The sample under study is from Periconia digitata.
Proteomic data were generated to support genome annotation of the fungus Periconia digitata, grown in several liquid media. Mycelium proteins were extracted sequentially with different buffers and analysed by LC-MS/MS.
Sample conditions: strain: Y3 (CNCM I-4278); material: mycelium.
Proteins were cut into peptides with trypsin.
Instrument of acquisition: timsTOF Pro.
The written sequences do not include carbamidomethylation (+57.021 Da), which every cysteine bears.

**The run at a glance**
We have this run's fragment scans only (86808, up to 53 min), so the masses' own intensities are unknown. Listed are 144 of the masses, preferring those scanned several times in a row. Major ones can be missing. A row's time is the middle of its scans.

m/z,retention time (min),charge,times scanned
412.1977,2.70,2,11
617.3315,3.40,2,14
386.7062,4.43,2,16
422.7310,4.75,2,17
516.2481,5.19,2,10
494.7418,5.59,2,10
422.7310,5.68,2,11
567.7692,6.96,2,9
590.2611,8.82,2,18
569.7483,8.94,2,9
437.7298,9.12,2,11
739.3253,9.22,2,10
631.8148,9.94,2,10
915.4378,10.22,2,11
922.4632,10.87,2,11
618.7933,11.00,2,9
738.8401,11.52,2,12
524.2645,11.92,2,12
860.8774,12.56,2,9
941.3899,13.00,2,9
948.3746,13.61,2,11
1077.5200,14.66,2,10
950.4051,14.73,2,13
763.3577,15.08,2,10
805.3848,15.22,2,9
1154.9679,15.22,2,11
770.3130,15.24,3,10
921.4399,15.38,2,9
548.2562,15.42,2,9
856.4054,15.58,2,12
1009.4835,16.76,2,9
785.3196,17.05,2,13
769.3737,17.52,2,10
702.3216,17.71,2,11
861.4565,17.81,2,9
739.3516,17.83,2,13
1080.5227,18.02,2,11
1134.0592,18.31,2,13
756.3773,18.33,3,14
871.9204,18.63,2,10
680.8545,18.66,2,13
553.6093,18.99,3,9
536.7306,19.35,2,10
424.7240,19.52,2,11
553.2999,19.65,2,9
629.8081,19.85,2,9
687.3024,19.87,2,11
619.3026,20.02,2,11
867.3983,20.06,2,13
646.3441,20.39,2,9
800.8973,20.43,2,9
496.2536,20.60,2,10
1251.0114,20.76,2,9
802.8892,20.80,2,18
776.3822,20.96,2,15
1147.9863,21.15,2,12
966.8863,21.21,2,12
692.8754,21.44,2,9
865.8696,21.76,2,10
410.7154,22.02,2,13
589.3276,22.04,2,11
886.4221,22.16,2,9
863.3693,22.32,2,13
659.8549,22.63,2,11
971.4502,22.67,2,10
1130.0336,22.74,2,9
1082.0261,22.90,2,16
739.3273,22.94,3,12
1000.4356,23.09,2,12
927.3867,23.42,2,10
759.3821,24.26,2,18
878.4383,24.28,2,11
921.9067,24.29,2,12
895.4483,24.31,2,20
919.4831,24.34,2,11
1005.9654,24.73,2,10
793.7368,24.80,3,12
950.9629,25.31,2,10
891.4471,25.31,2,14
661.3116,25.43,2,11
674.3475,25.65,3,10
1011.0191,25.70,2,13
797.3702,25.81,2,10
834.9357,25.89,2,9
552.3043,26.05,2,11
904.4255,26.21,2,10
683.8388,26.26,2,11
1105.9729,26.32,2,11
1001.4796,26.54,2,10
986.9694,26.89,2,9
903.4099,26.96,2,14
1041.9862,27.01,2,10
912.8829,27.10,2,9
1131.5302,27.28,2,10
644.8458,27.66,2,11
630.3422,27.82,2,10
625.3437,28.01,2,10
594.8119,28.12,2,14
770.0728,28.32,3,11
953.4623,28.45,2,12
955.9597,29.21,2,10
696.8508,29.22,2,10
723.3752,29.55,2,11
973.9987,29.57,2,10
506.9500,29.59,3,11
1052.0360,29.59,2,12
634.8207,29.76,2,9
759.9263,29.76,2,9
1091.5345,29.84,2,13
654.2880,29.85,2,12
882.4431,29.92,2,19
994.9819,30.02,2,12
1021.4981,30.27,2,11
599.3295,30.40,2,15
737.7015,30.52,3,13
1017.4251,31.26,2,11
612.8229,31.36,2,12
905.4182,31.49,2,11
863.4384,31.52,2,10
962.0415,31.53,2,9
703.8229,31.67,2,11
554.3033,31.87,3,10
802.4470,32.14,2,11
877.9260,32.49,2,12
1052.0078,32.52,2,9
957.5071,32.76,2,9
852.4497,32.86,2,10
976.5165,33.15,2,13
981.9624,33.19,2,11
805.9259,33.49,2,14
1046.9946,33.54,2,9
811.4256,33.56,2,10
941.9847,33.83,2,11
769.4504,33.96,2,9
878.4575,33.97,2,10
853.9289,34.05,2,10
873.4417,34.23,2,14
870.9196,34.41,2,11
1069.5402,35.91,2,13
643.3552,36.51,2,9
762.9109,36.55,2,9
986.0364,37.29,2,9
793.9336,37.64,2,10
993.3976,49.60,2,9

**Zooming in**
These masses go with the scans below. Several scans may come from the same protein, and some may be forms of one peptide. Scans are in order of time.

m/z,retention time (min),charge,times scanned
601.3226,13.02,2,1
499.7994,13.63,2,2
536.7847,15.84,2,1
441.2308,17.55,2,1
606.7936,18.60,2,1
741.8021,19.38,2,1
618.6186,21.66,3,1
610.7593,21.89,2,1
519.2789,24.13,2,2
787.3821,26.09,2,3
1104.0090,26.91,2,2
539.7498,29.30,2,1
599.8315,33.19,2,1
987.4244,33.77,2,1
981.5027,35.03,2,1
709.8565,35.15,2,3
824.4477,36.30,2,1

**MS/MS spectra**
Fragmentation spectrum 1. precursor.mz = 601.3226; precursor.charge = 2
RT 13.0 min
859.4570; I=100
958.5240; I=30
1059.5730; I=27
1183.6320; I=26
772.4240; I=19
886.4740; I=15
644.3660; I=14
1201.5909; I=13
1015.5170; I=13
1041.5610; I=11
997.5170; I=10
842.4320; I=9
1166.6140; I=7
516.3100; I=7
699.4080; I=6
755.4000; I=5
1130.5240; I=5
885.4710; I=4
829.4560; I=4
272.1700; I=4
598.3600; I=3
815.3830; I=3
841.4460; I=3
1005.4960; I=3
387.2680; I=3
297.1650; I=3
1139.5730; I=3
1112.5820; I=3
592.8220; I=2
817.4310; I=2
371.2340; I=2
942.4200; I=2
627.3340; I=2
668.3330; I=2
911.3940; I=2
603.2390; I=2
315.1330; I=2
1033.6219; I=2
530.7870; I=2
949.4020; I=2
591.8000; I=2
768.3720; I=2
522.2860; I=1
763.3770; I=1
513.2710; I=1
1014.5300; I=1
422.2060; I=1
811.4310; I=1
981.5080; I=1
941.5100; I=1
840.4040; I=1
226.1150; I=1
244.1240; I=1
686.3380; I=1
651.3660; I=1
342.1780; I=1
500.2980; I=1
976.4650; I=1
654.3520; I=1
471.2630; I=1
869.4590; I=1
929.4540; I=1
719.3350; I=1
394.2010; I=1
Peak assignments:
y3 +IVR: 387.2680
y4 +E: 516.3100
y5 +Q: 644.3660
y6 +Q: 772.4240
y7 +S: 859.4570
y8 +V: 958.5240
y9 +T: 1059.5730
b3 +AAT: 244.1240
b7: 686.3380
b8 +E: 815.3830
y6-17: 755.4000
y7-18: 841.4460
y7-17: 842.4320
y9-18: 1041.5610
b3-18: 226.1150
b7-18: 668.3330
ID: AATVSQQEIVR 99%
From: Cytoskeleton assembly control protein (PDIGIT_LOCUS8702, A0A9W4UFQ7)
Probable second peptide in the scan: GQEGETVQVPR, 2+, precursor 600.30. Ions: y2 272.1700, y3 371.2340, y5 598.3600, y6 699.4080, y8 885.4710

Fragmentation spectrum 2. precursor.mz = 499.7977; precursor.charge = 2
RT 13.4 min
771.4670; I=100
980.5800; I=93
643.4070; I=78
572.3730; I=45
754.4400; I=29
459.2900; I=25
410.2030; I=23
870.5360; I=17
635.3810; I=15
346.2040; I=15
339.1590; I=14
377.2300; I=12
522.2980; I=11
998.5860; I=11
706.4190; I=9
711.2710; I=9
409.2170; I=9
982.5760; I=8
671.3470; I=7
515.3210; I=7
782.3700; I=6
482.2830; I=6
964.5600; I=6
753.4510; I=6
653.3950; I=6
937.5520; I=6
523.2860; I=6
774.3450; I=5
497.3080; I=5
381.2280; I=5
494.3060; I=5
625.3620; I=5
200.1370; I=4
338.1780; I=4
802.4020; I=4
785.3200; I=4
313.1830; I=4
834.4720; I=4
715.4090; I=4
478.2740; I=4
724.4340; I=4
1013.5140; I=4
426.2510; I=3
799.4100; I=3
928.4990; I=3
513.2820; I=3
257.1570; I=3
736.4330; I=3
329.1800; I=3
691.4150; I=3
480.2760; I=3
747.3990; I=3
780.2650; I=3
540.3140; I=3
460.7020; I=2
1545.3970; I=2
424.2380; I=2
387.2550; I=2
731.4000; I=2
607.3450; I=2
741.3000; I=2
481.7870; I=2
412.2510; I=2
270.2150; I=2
Peak assignments:
y3 +AQK: 346.2040
y4 +I: 459.2900
y5 +I: 572.3730
y6 +A: 643.4070
y7 +Q: 771.4670
y8 +V: 870.5360
b5: 540.3140
b6 +I: 653.3950
b7 +A: 724.4340
y2-18: 257.1570
y3-17: 329.1800
y7-17: 754.4400
b3-18: 338.1780
b4-18: 409.2170
b4-17: 410.2030
b5-18: 522.2980
b5-17: 523.2860
b6-18: 635.3810
b7-18: 706.4190
b8-18: 834.4720
a2: 200.1370
internal QAI: 313.1830
internal VQAI: 412.2510
ID: QVQAIIAQK 99%
From: Cytoskeleton assembly control protein (PDIGIT_LOCUS8702, A0A9W4UFQ7)

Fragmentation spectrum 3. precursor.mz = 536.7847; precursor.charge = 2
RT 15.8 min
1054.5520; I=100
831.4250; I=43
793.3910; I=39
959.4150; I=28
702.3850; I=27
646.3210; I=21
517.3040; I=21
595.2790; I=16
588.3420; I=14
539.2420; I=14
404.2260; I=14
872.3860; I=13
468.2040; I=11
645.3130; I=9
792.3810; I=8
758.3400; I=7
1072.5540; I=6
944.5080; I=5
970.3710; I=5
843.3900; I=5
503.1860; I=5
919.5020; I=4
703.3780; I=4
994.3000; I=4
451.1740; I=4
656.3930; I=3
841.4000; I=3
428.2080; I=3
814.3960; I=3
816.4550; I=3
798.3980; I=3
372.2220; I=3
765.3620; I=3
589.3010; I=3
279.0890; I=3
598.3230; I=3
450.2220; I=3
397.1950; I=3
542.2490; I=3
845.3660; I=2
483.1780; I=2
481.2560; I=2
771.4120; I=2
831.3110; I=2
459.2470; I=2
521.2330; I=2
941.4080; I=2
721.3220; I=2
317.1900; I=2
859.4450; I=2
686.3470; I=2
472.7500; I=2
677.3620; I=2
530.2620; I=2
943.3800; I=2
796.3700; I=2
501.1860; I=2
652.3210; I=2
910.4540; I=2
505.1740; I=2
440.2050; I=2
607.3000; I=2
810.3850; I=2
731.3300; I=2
Peak assignments:
y3 +AAR: 317.1900
y4 +S: 404.2260
y5 +L: 517.3040
y6 +A: 588.3420
y7 +N: 702.3850
y8 +E: 831.4250
y9 +L: 944.5080
y8-17: 814.3960
b4-17: 468.2040
b5-17: 539.2420
b6-17: 652.3210
b8-17: 810.3850
internal LENA: 428.2080
ID: QLENALSAAR 99%
From: Cytoskeleton assembly control protein (PDIGIT_LOCUS8702, A0A9W4UFQ7)

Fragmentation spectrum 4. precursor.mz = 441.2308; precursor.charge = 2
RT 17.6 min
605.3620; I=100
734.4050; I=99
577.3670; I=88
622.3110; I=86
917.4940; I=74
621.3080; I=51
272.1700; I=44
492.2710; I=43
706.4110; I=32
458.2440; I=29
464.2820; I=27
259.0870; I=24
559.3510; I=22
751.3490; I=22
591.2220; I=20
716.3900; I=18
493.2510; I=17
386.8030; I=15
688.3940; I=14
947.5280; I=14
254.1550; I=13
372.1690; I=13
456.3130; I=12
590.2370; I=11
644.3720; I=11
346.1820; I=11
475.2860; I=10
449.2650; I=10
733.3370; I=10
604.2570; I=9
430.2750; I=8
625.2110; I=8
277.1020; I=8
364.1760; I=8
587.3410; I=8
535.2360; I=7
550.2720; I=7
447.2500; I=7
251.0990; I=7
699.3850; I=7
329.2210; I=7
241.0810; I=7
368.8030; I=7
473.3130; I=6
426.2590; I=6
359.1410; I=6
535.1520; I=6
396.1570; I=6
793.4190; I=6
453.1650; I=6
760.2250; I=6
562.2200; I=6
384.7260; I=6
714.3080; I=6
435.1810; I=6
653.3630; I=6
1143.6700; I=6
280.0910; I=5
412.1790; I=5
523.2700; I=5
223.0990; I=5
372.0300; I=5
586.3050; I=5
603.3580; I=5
Peak assignments: no assignments
ID: unidentified

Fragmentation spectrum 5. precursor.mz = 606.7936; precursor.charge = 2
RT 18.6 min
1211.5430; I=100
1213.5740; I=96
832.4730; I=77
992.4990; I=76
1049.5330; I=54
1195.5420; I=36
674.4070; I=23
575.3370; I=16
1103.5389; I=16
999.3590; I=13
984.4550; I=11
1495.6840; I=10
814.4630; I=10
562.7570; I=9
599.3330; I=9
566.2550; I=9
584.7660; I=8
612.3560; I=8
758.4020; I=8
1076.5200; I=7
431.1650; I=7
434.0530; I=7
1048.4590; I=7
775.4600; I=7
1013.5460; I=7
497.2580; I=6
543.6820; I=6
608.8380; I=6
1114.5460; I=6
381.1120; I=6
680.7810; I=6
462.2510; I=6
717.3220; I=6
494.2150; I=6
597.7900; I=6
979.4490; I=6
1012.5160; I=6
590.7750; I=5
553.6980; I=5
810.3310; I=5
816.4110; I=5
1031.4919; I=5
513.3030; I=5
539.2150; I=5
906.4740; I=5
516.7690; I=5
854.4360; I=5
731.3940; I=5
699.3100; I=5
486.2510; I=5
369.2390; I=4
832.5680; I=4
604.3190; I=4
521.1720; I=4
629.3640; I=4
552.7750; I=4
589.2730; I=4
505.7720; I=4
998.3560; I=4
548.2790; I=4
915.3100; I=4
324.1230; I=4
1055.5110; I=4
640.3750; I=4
Peak assignments:
y4: 462.2510
y5 +L: 575.3370
y6 +V: 674.4070
y7 +T: 775.4600
y8 +G: 832.4730
y9 +C: 992.4990
y10 +G: 1049.5330
b9: 979.4490
y8-18: 814.4630
b5-18: 521.1720
b10-18: 1048.4590
p-18^2: 597.7900
ID: YGCGTVLEVSK 99%
From: Uncharacterized protein (PDIGIT_LOCUS2887, A0A9W4U4S0)

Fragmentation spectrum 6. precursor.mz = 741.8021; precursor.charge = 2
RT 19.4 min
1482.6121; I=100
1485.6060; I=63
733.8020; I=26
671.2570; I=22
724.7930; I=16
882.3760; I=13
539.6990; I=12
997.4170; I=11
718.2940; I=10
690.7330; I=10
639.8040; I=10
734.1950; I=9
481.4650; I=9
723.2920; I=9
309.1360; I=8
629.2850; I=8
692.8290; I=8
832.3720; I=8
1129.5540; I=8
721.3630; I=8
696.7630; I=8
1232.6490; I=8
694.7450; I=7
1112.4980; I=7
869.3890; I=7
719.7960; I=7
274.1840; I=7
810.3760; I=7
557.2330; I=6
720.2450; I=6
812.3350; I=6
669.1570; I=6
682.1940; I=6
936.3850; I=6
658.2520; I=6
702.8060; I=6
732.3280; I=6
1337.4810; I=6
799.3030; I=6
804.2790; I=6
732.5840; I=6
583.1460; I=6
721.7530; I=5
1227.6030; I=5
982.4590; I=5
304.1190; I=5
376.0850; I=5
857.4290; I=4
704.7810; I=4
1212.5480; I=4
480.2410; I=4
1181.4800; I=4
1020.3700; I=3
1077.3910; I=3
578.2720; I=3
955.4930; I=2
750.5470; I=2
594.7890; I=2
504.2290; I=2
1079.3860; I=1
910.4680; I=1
Peak assignments: no assignments
ID: unassigned

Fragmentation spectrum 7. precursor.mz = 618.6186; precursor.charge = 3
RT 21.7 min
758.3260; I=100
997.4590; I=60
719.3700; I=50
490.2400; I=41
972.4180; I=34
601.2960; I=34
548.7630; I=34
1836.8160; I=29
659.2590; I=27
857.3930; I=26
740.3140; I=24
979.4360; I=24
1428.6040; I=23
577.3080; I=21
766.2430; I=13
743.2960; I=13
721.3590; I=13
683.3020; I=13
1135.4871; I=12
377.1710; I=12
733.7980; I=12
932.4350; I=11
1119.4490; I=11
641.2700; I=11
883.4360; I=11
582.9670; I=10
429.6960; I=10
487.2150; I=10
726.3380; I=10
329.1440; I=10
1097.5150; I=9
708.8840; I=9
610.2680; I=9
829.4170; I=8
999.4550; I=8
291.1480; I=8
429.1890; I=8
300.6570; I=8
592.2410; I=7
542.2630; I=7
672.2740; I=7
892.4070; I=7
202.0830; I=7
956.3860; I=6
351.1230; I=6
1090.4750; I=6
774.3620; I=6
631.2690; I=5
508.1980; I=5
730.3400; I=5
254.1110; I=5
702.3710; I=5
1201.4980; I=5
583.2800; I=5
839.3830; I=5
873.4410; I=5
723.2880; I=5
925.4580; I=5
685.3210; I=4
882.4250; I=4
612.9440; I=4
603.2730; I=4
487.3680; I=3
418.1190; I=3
Peak assignments:
y3 +SDR: 377.1710
y6 +TQL: 719.3700
y7 +Y: 882.4250
y8 +D: 997.4590
y9^2 +V: 548.7630
b6: 659.2590
b7 +V: 758.3260
b8 +V: 857.3930
b9 +D: 972.4180
b10 +Y: 1135.4871
y5-17: 601.2960
y5-18^2: 300.6570
y8-18: 979.4360
b7-18: 740.3140
b8-18: 839.3830
b13-18^2: 730.3400
p-17^3: 612.9440
internal DYTQ: 508.1980
ID: NKDDGEVVDYTQLSDR 90%
From: Cytoskeleton assembly control protein (PDIGIT_LOCUS8702, A0A9W4UFQ7)

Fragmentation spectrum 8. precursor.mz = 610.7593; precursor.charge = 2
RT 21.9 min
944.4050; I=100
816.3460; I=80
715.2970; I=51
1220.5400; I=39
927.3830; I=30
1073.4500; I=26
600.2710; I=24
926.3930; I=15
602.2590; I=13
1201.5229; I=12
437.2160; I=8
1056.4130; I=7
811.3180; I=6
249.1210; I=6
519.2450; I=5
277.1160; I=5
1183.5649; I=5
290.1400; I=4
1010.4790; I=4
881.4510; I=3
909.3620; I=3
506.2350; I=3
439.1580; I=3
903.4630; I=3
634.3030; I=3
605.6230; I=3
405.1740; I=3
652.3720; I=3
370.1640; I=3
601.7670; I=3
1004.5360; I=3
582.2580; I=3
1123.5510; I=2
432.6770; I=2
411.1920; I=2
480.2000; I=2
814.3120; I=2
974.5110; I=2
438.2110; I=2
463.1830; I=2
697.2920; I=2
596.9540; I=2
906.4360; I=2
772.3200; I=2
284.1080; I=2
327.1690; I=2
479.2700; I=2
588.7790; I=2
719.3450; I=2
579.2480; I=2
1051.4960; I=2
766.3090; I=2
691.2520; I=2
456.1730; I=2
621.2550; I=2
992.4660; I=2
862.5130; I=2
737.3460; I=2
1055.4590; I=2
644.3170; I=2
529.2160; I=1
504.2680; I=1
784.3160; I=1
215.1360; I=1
Peak assignments:
y2 +DR: 290.1400
y3 +F: 437.2160
y4 +Y: 600.2710
y5 +D: 715.2970
y6 +T: 816.3460
y7 +Q: 944.4050
y8 +E: 1073.4500
b2 +FE: 277.1160
b3 +Q: 405.1740
b5 +TD: 621.2550
b6 +Y: 784.3160
y4-18: 582.2580
y5-18: 697.2920
y7-18: 926.3930
y7-17: 927.3830
y8-18: 1055.4590
y8-17: 1056.4130
b6-18: 766.3090
a2: 249.1210
p-18^2: 601.7670
p-17^2: 602.2590
ID: FEQTDYFDR 99%
From: XPG-I domain-containing protein (PDIGIT_LOCUS14459, A0A9W4USB8)

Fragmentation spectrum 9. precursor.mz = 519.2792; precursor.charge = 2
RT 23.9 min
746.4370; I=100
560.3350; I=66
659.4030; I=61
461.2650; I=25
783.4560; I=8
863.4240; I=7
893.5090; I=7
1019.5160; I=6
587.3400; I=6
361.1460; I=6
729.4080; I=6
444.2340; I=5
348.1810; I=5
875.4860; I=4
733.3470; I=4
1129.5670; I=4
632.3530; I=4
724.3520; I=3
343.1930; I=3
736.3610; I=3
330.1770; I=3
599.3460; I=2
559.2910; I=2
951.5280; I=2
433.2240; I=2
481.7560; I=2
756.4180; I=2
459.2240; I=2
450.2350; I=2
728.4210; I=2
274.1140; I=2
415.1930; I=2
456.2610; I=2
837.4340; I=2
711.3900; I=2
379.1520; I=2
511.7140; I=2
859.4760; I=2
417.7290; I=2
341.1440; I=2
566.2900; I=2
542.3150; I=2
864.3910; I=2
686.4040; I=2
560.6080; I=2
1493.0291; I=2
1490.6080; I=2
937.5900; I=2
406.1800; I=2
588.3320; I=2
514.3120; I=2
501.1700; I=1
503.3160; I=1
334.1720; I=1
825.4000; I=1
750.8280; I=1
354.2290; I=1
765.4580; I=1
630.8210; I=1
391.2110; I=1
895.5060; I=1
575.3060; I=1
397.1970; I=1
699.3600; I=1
Peak assignments:
y3 +NSK: 348.1810
y4 +L: 461.2650
y5 +V: 560.3350
y6 +V: 659.4030
y7 +S: 746.4370
y8 +F: 893.5090
b4: 379.1520
y3-18: 330.1770
y4-17: 444.2340
y5-18: 542.3150
y7-18: 728.4210
y7-17: 729.4080
y8-18: 875.4860
b3-18: 274.1140
b4-18: 361.1460
b6-18: 559.2910
internal FSV: 334.1720
ID: SGFSVVLNSK 99%
From: XPG-I domain-containing protein (PDIGIT_LOCUS14459, A0A9W4USB8)

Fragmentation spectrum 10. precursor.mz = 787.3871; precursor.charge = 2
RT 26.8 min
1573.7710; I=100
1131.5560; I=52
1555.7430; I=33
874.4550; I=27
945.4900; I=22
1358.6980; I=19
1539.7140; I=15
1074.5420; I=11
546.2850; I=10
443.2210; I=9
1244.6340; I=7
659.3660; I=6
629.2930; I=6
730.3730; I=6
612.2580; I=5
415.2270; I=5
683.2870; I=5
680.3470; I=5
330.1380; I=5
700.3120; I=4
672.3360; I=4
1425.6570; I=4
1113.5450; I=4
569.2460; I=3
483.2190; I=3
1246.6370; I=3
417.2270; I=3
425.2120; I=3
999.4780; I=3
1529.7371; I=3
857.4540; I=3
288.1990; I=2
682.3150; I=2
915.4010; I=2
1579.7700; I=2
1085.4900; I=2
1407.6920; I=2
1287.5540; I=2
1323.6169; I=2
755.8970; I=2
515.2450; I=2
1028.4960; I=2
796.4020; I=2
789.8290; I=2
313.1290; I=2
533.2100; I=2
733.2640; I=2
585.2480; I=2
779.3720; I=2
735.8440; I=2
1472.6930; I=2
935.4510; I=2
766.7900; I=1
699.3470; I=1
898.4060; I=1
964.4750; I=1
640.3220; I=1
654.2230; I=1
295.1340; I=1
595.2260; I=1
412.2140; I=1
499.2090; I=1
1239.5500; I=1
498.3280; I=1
Peak assignments:
y2 +LR: 288.1990
y4 +EE: 546.2850
y5 +L: 659.3660
y7 +SQ: 874.4550
y8 +A: 945.4900
y9 +E: 1074.5420
y10 +G: 1131.5560
y11 +L: 1244.6340
y12 +N: 1358.6980
y13^2 +T: 730.3730
b3 +NTN: 330.1380
b4 +L: 443.2210
b6 +GE: 629.2930
b7 +A: 700.3120
b9 +SQ: 915.4010
b10 +L: 1028.4960
y10-18: 1113.5450
b4-18: 425.2120
b5-17: 483.2190
b6-17: 612.2580
b7-18: 682.3150
b7-17: 683.2870
a4: 415.2270
p: 1573.7710
ID: NTNLGEASQLEELR 99%
From: XPG-I domain-containing protein (PDIGIT_LOCUS14459, A0A9W4USB8)

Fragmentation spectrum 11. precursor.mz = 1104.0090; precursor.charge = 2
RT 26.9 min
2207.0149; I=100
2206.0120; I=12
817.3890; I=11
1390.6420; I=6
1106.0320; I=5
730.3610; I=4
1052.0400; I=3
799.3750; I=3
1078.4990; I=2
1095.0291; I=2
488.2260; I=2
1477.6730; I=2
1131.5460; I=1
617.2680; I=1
Peak assignments:
y13: 1390.6420
y14 +S: 1477.6730
b7: 730.3610
b8 +S: 817.3890
b8-18: 799.3750
p: 2207.0149
ID: ASSEIIESPPVDGGDSVEYQK 60%
From: XPG-I domain-containing protein (PDIGIT_LOCUS14459, A0A9W4USB8), if the peptide is right

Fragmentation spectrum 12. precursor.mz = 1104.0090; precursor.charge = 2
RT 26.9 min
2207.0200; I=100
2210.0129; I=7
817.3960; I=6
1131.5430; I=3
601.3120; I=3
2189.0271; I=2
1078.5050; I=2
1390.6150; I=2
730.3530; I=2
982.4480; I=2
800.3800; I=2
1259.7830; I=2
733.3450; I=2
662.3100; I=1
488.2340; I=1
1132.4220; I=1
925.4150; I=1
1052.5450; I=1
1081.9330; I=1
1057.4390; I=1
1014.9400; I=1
Peak assignments:
y8: 925.4150
y9 +G: 982.4480
y13: 1390.6150
b5: 488.2340
b6 +I: 601.3120
b7 +E: 730.3530
b8 +S: 817.3960
p: 2207.0200
ID: ASSEIIESPPVDGGDSVEYQK 90%
From: XPG-I domain-containing protein (PDIGIT_LOCUS14459, A0A9W4USB8)

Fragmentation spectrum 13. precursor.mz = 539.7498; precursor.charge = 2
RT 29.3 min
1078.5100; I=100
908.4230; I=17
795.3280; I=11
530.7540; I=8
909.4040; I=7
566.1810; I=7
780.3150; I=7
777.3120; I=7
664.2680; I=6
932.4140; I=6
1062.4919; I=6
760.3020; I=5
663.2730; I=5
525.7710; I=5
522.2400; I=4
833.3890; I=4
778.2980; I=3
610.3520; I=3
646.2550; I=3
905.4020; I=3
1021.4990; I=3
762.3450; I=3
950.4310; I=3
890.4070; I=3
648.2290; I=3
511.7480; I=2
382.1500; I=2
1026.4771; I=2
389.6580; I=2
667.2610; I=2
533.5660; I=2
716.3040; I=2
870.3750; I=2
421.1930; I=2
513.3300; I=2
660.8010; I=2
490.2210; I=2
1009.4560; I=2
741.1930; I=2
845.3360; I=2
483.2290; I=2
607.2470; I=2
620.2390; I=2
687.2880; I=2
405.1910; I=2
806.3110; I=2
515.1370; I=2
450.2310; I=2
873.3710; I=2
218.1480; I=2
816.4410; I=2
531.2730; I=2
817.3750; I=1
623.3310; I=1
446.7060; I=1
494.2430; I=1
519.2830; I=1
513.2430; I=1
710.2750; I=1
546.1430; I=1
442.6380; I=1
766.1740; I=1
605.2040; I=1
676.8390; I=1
Peak assignments: no assignments
ID: unidentified

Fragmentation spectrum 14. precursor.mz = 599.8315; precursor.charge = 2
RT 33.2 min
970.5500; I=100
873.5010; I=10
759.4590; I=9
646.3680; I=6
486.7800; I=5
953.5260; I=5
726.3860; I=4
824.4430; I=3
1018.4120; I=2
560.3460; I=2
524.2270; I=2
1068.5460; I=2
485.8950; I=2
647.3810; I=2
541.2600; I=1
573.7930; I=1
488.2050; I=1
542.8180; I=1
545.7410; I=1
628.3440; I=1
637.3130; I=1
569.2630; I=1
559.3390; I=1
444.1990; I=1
Peak assignments:
y5: 559.3390
y6 +S: 646.3680
y7 +L: 759.4590
y8 +N: 873.5010
y9 +P: 970.5500
y9-17: 953.5260
internal PNLSE: 541.2600
ID: DIPNLSEIAVK 99%
From: XPG-I domain-containing protein (PDIGIT_LOCUS14459, A0A9W4USB8)

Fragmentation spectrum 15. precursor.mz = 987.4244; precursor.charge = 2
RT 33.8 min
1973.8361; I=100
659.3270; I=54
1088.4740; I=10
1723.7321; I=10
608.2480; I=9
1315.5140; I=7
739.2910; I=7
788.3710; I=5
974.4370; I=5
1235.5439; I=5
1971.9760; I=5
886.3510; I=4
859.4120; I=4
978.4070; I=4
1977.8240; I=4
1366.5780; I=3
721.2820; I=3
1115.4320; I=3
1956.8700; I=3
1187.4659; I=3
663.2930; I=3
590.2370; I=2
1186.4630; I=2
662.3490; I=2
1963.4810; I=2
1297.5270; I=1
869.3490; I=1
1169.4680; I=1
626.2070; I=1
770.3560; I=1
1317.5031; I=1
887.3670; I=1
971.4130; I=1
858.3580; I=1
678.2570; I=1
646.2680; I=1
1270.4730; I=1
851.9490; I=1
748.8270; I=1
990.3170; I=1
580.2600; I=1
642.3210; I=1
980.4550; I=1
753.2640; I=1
Peak assignments:
y7: 659.3270
y8 +E: 788.3710
y9 +A: 859.4120
y10 +D: 974.4370
y11 +N: 1088.4740
y12 +F: 1235.5439
y13 +M: 1366.5780
y16 +LDE: 1723.7321
b5: 608.2480
b6 +M: 739.2910
b7 +F: 886.3510
b9 +ND: 1115.4320
b10 +A: 1186.4630
b11 +E: 1315.5140
y8-18: 770.3560
b5-18: 590.2370
b6-18: 721.2820
a5: 580.2600
a7: 858.3580
p-18^2: 978.4070
p: 1973.8361
b10 M+1: 1187.4659
ID: SYLDEMFNDAEPGSAEAK 90%
From: XPG-I domain-containing protein (PDIGIT_LOCUS14459, A0A9W4USB8)

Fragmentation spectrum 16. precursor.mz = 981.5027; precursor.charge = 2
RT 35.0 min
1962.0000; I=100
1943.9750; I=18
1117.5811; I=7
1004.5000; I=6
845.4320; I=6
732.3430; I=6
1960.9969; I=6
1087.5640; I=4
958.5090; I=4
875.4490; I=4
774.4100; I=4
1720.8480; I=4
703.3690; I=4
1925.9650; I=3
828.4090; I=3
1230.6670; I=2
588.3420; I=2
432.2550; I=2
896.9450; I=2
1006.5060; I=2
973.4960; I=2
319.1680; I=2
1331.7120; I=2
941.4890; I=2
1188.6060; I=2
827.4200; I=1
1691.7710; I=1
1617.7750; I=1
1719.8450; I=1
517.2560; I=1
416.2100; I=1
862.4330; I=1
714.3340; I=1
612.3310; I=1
Peak assignments:
y3 +SGR: 319.1680
y4 +I: 432.2550
y6 +GV: 588.3420
y7 +D: 703.3690
y8 +A: 774.4100
y9 +T: 875.4490
y10 +E: 1004.5000
y11 +I: 1117.5811
y12 +L: 1230.6670
y13 +T: 1331.7120
y17: 1720.8480
b5: 416.2100
b6 +T: 517.2560
b8 +NT: 732.3430
b9 +L: 845.4320
b10 +I: 958.5090
b11 +E: 1087.5640
b12 +T: 1188.6060
b8-18: 714.3340
b9-18: 827.4200
b9-17: 828.4090
b10-17: 941.4890
p: 1962.0000
ID: AVASSTNTLIETADGVISGR 99%
From: Cytoskeleton assembly control protein (PDIGIT_LOCUS8702, A0A9W4UFQ7)

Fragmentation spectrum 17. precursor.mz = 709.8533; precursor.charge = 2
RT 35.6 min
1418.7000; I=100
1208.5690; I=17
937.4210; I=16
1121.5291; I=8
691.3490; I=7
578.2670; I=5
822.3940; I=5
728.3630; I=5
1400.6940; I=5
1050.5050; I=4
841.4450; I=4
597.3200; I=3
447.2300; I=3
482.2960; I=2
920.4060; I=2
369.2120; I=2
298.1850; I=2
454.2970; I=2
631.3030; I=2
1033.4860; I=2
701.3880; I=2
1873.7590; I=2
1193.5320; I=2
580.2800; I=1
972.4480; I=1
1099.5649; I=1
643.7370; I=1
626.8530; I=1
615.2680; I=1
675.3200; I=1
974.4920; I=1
Peak assignments:
y4: 447.2300
y5 +M: 578.2670
y6 +I: 691.3490
y7 +M: 822.3940
y8 +D: 937.4210
y9 +I: 1050.5050
y11 +SA: 1208.5690
b4: 369.2120
b5 +I: 482.2960
b6 +D: 597.3200
b7 +M: 728.3630
b8 +I: 841.4450
y9-17: 1033.4860
p: 1418.7000
ID: PLSAIDMIMSQGR 99%
From: XPG-I domain-containing protein (PDIGIT_LOCUS14459, A0A9W4USB8)

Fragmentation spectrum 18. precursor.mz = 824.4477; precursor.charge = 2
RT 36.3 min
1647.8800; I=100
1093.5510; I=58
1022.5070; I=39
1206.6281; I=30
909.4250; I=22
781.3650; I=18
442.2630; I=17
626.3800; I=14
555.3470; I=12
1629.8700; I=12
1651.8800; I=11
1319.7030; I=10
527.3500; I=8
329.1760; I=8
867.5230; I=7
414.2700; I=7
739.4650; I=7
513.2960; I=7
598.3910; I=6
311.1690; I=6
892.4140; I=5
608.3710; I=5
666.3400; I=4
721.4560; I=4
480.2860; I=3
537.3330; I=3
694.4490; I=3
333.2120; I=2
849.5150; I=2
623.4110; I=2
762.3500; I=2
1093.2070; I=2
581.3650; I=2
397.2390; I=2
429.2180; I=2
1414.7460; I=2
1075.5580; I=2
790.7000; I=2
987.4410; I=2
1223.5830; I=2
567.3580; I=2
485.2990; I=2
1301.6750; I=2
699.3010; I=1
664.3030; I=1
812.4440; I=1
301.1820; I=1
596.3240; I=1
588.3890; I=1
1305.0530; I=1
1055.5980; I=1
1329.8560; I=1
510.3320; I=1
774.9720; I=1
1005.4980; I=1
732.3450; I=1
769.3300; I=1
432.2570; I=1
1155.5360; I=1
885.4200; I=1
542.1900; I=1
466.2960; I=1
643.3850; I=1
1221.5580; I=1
Peak assignments:
y3 +VSK: 333.2120
y6 +ADF: 666.3400
y7 +D: 781.3650
y8 +Q: 909.4250
y9 +L: 1022.5070
y10 +A: 1093.5510
y11 +L: 1206.6281
y12 +I: 1319.7030
b4: 329.1760
b5 +I: 442.2630
b6 +L: 555.3470
b7 +A: 626.3800
b8 +L: 739.4650
b9 +Q: 867.5230
b14: 1414.7460
b4-18: 311.1690
b6-18: 537.3330
b7-18: 608.3710
b8-18: 721.4560
b9-18: 849.5150
a4: 301.1820
a5: 414.2700
a6: 527.3500
a7: 598.3910
p: 1647.8800
ID: LGSAILALQDADFVSK 99%
From: XPG-I domain-containing protein (PDIGIT_LOCUS14459, A0A9W4USB8)

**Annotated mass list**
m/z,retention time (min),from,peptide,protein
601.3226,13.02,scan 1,AATVSQQEIVR,Cytoskeleton assembly control protein (A0A9W4UFQ7)
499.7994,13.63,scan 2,QVQAIIAQK,Cytoskeleton assembly control protein (A0A9W4UFQ7)
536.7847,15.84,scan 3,QLENALSAAR,Cytoskeleton assembly control protein (A0A9W4UFQ7)
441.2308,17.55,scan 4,unlabelled,-
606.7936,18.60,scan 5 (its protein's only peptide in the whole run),YGCGTVLEVSK,Uncharacterized protein (A0A9W4U4S0) (rests on one peptide)
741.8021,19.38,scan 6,unlabelled,-
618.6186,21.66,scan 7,NKDDGEVVDYTQLSDR,Cytoskeleton assembly control protein (A0A9W4UFQ7)
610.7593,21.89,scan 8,FEQTDYFDR,XPG-I domain-containing protein (A0A9W4USB8)
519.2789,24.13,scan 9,SGFSVVLNSK,XPG-I domain-containing protein (A0A9W4USB8)
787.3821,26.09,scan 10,NTNLGEASQLEELR,XPG-I domain-containing protein (A0A9W4USB8)
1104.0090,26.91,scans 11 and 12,ASSEIIESPPVDGGDSVEYQK,XPG-I domain-containing protein (A0A9W4USB8)
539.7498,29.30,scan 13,unlabelled,-
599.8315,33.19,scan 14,DIPNLSEIAVK,XPG-I domain-containing protein (A0A9W4USB8)
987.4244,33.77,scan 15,SYLDEMFNDAEPGSAEAK,XPG-I domain-containing protein (A0A9W4USB8)
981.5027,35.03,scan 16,AVASSTNTLIETADGVISGR,Cytoskeleton assembly control protein (A0A9W4UFQ7)
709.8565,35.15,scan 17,PLSAIDMIMSQGR,XPG-I domain-containing protein (A0A9W4USB8)
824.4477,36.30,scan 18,LGSAILALQDADFVSK,XPG-I domain-containing protein (A0A9W4USB8)

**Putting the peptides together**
- Scans 1, 2, 3, 7 and 16: 5 peptides of Cytoskeleton assembly control protein (PDIGIT_LOCUS8702, A0A9W4UFQ7). These scans cover residues 874-884, 912-931, 986-1010 and 1025-1034 of its 1048 residues.
- Scans 8, 9, 10, 12, 14, 15, 17 and 18: 8 peptides of XPG-I domain-containing protein (PDIGIT_LOCUS14459, A0A9W4USB8). These scans cover residues 9-22, 252-274, 279-287, 349-369, 452-467, 626-636 and 653-670 of its 732 residues. Scan 11 may belong here too.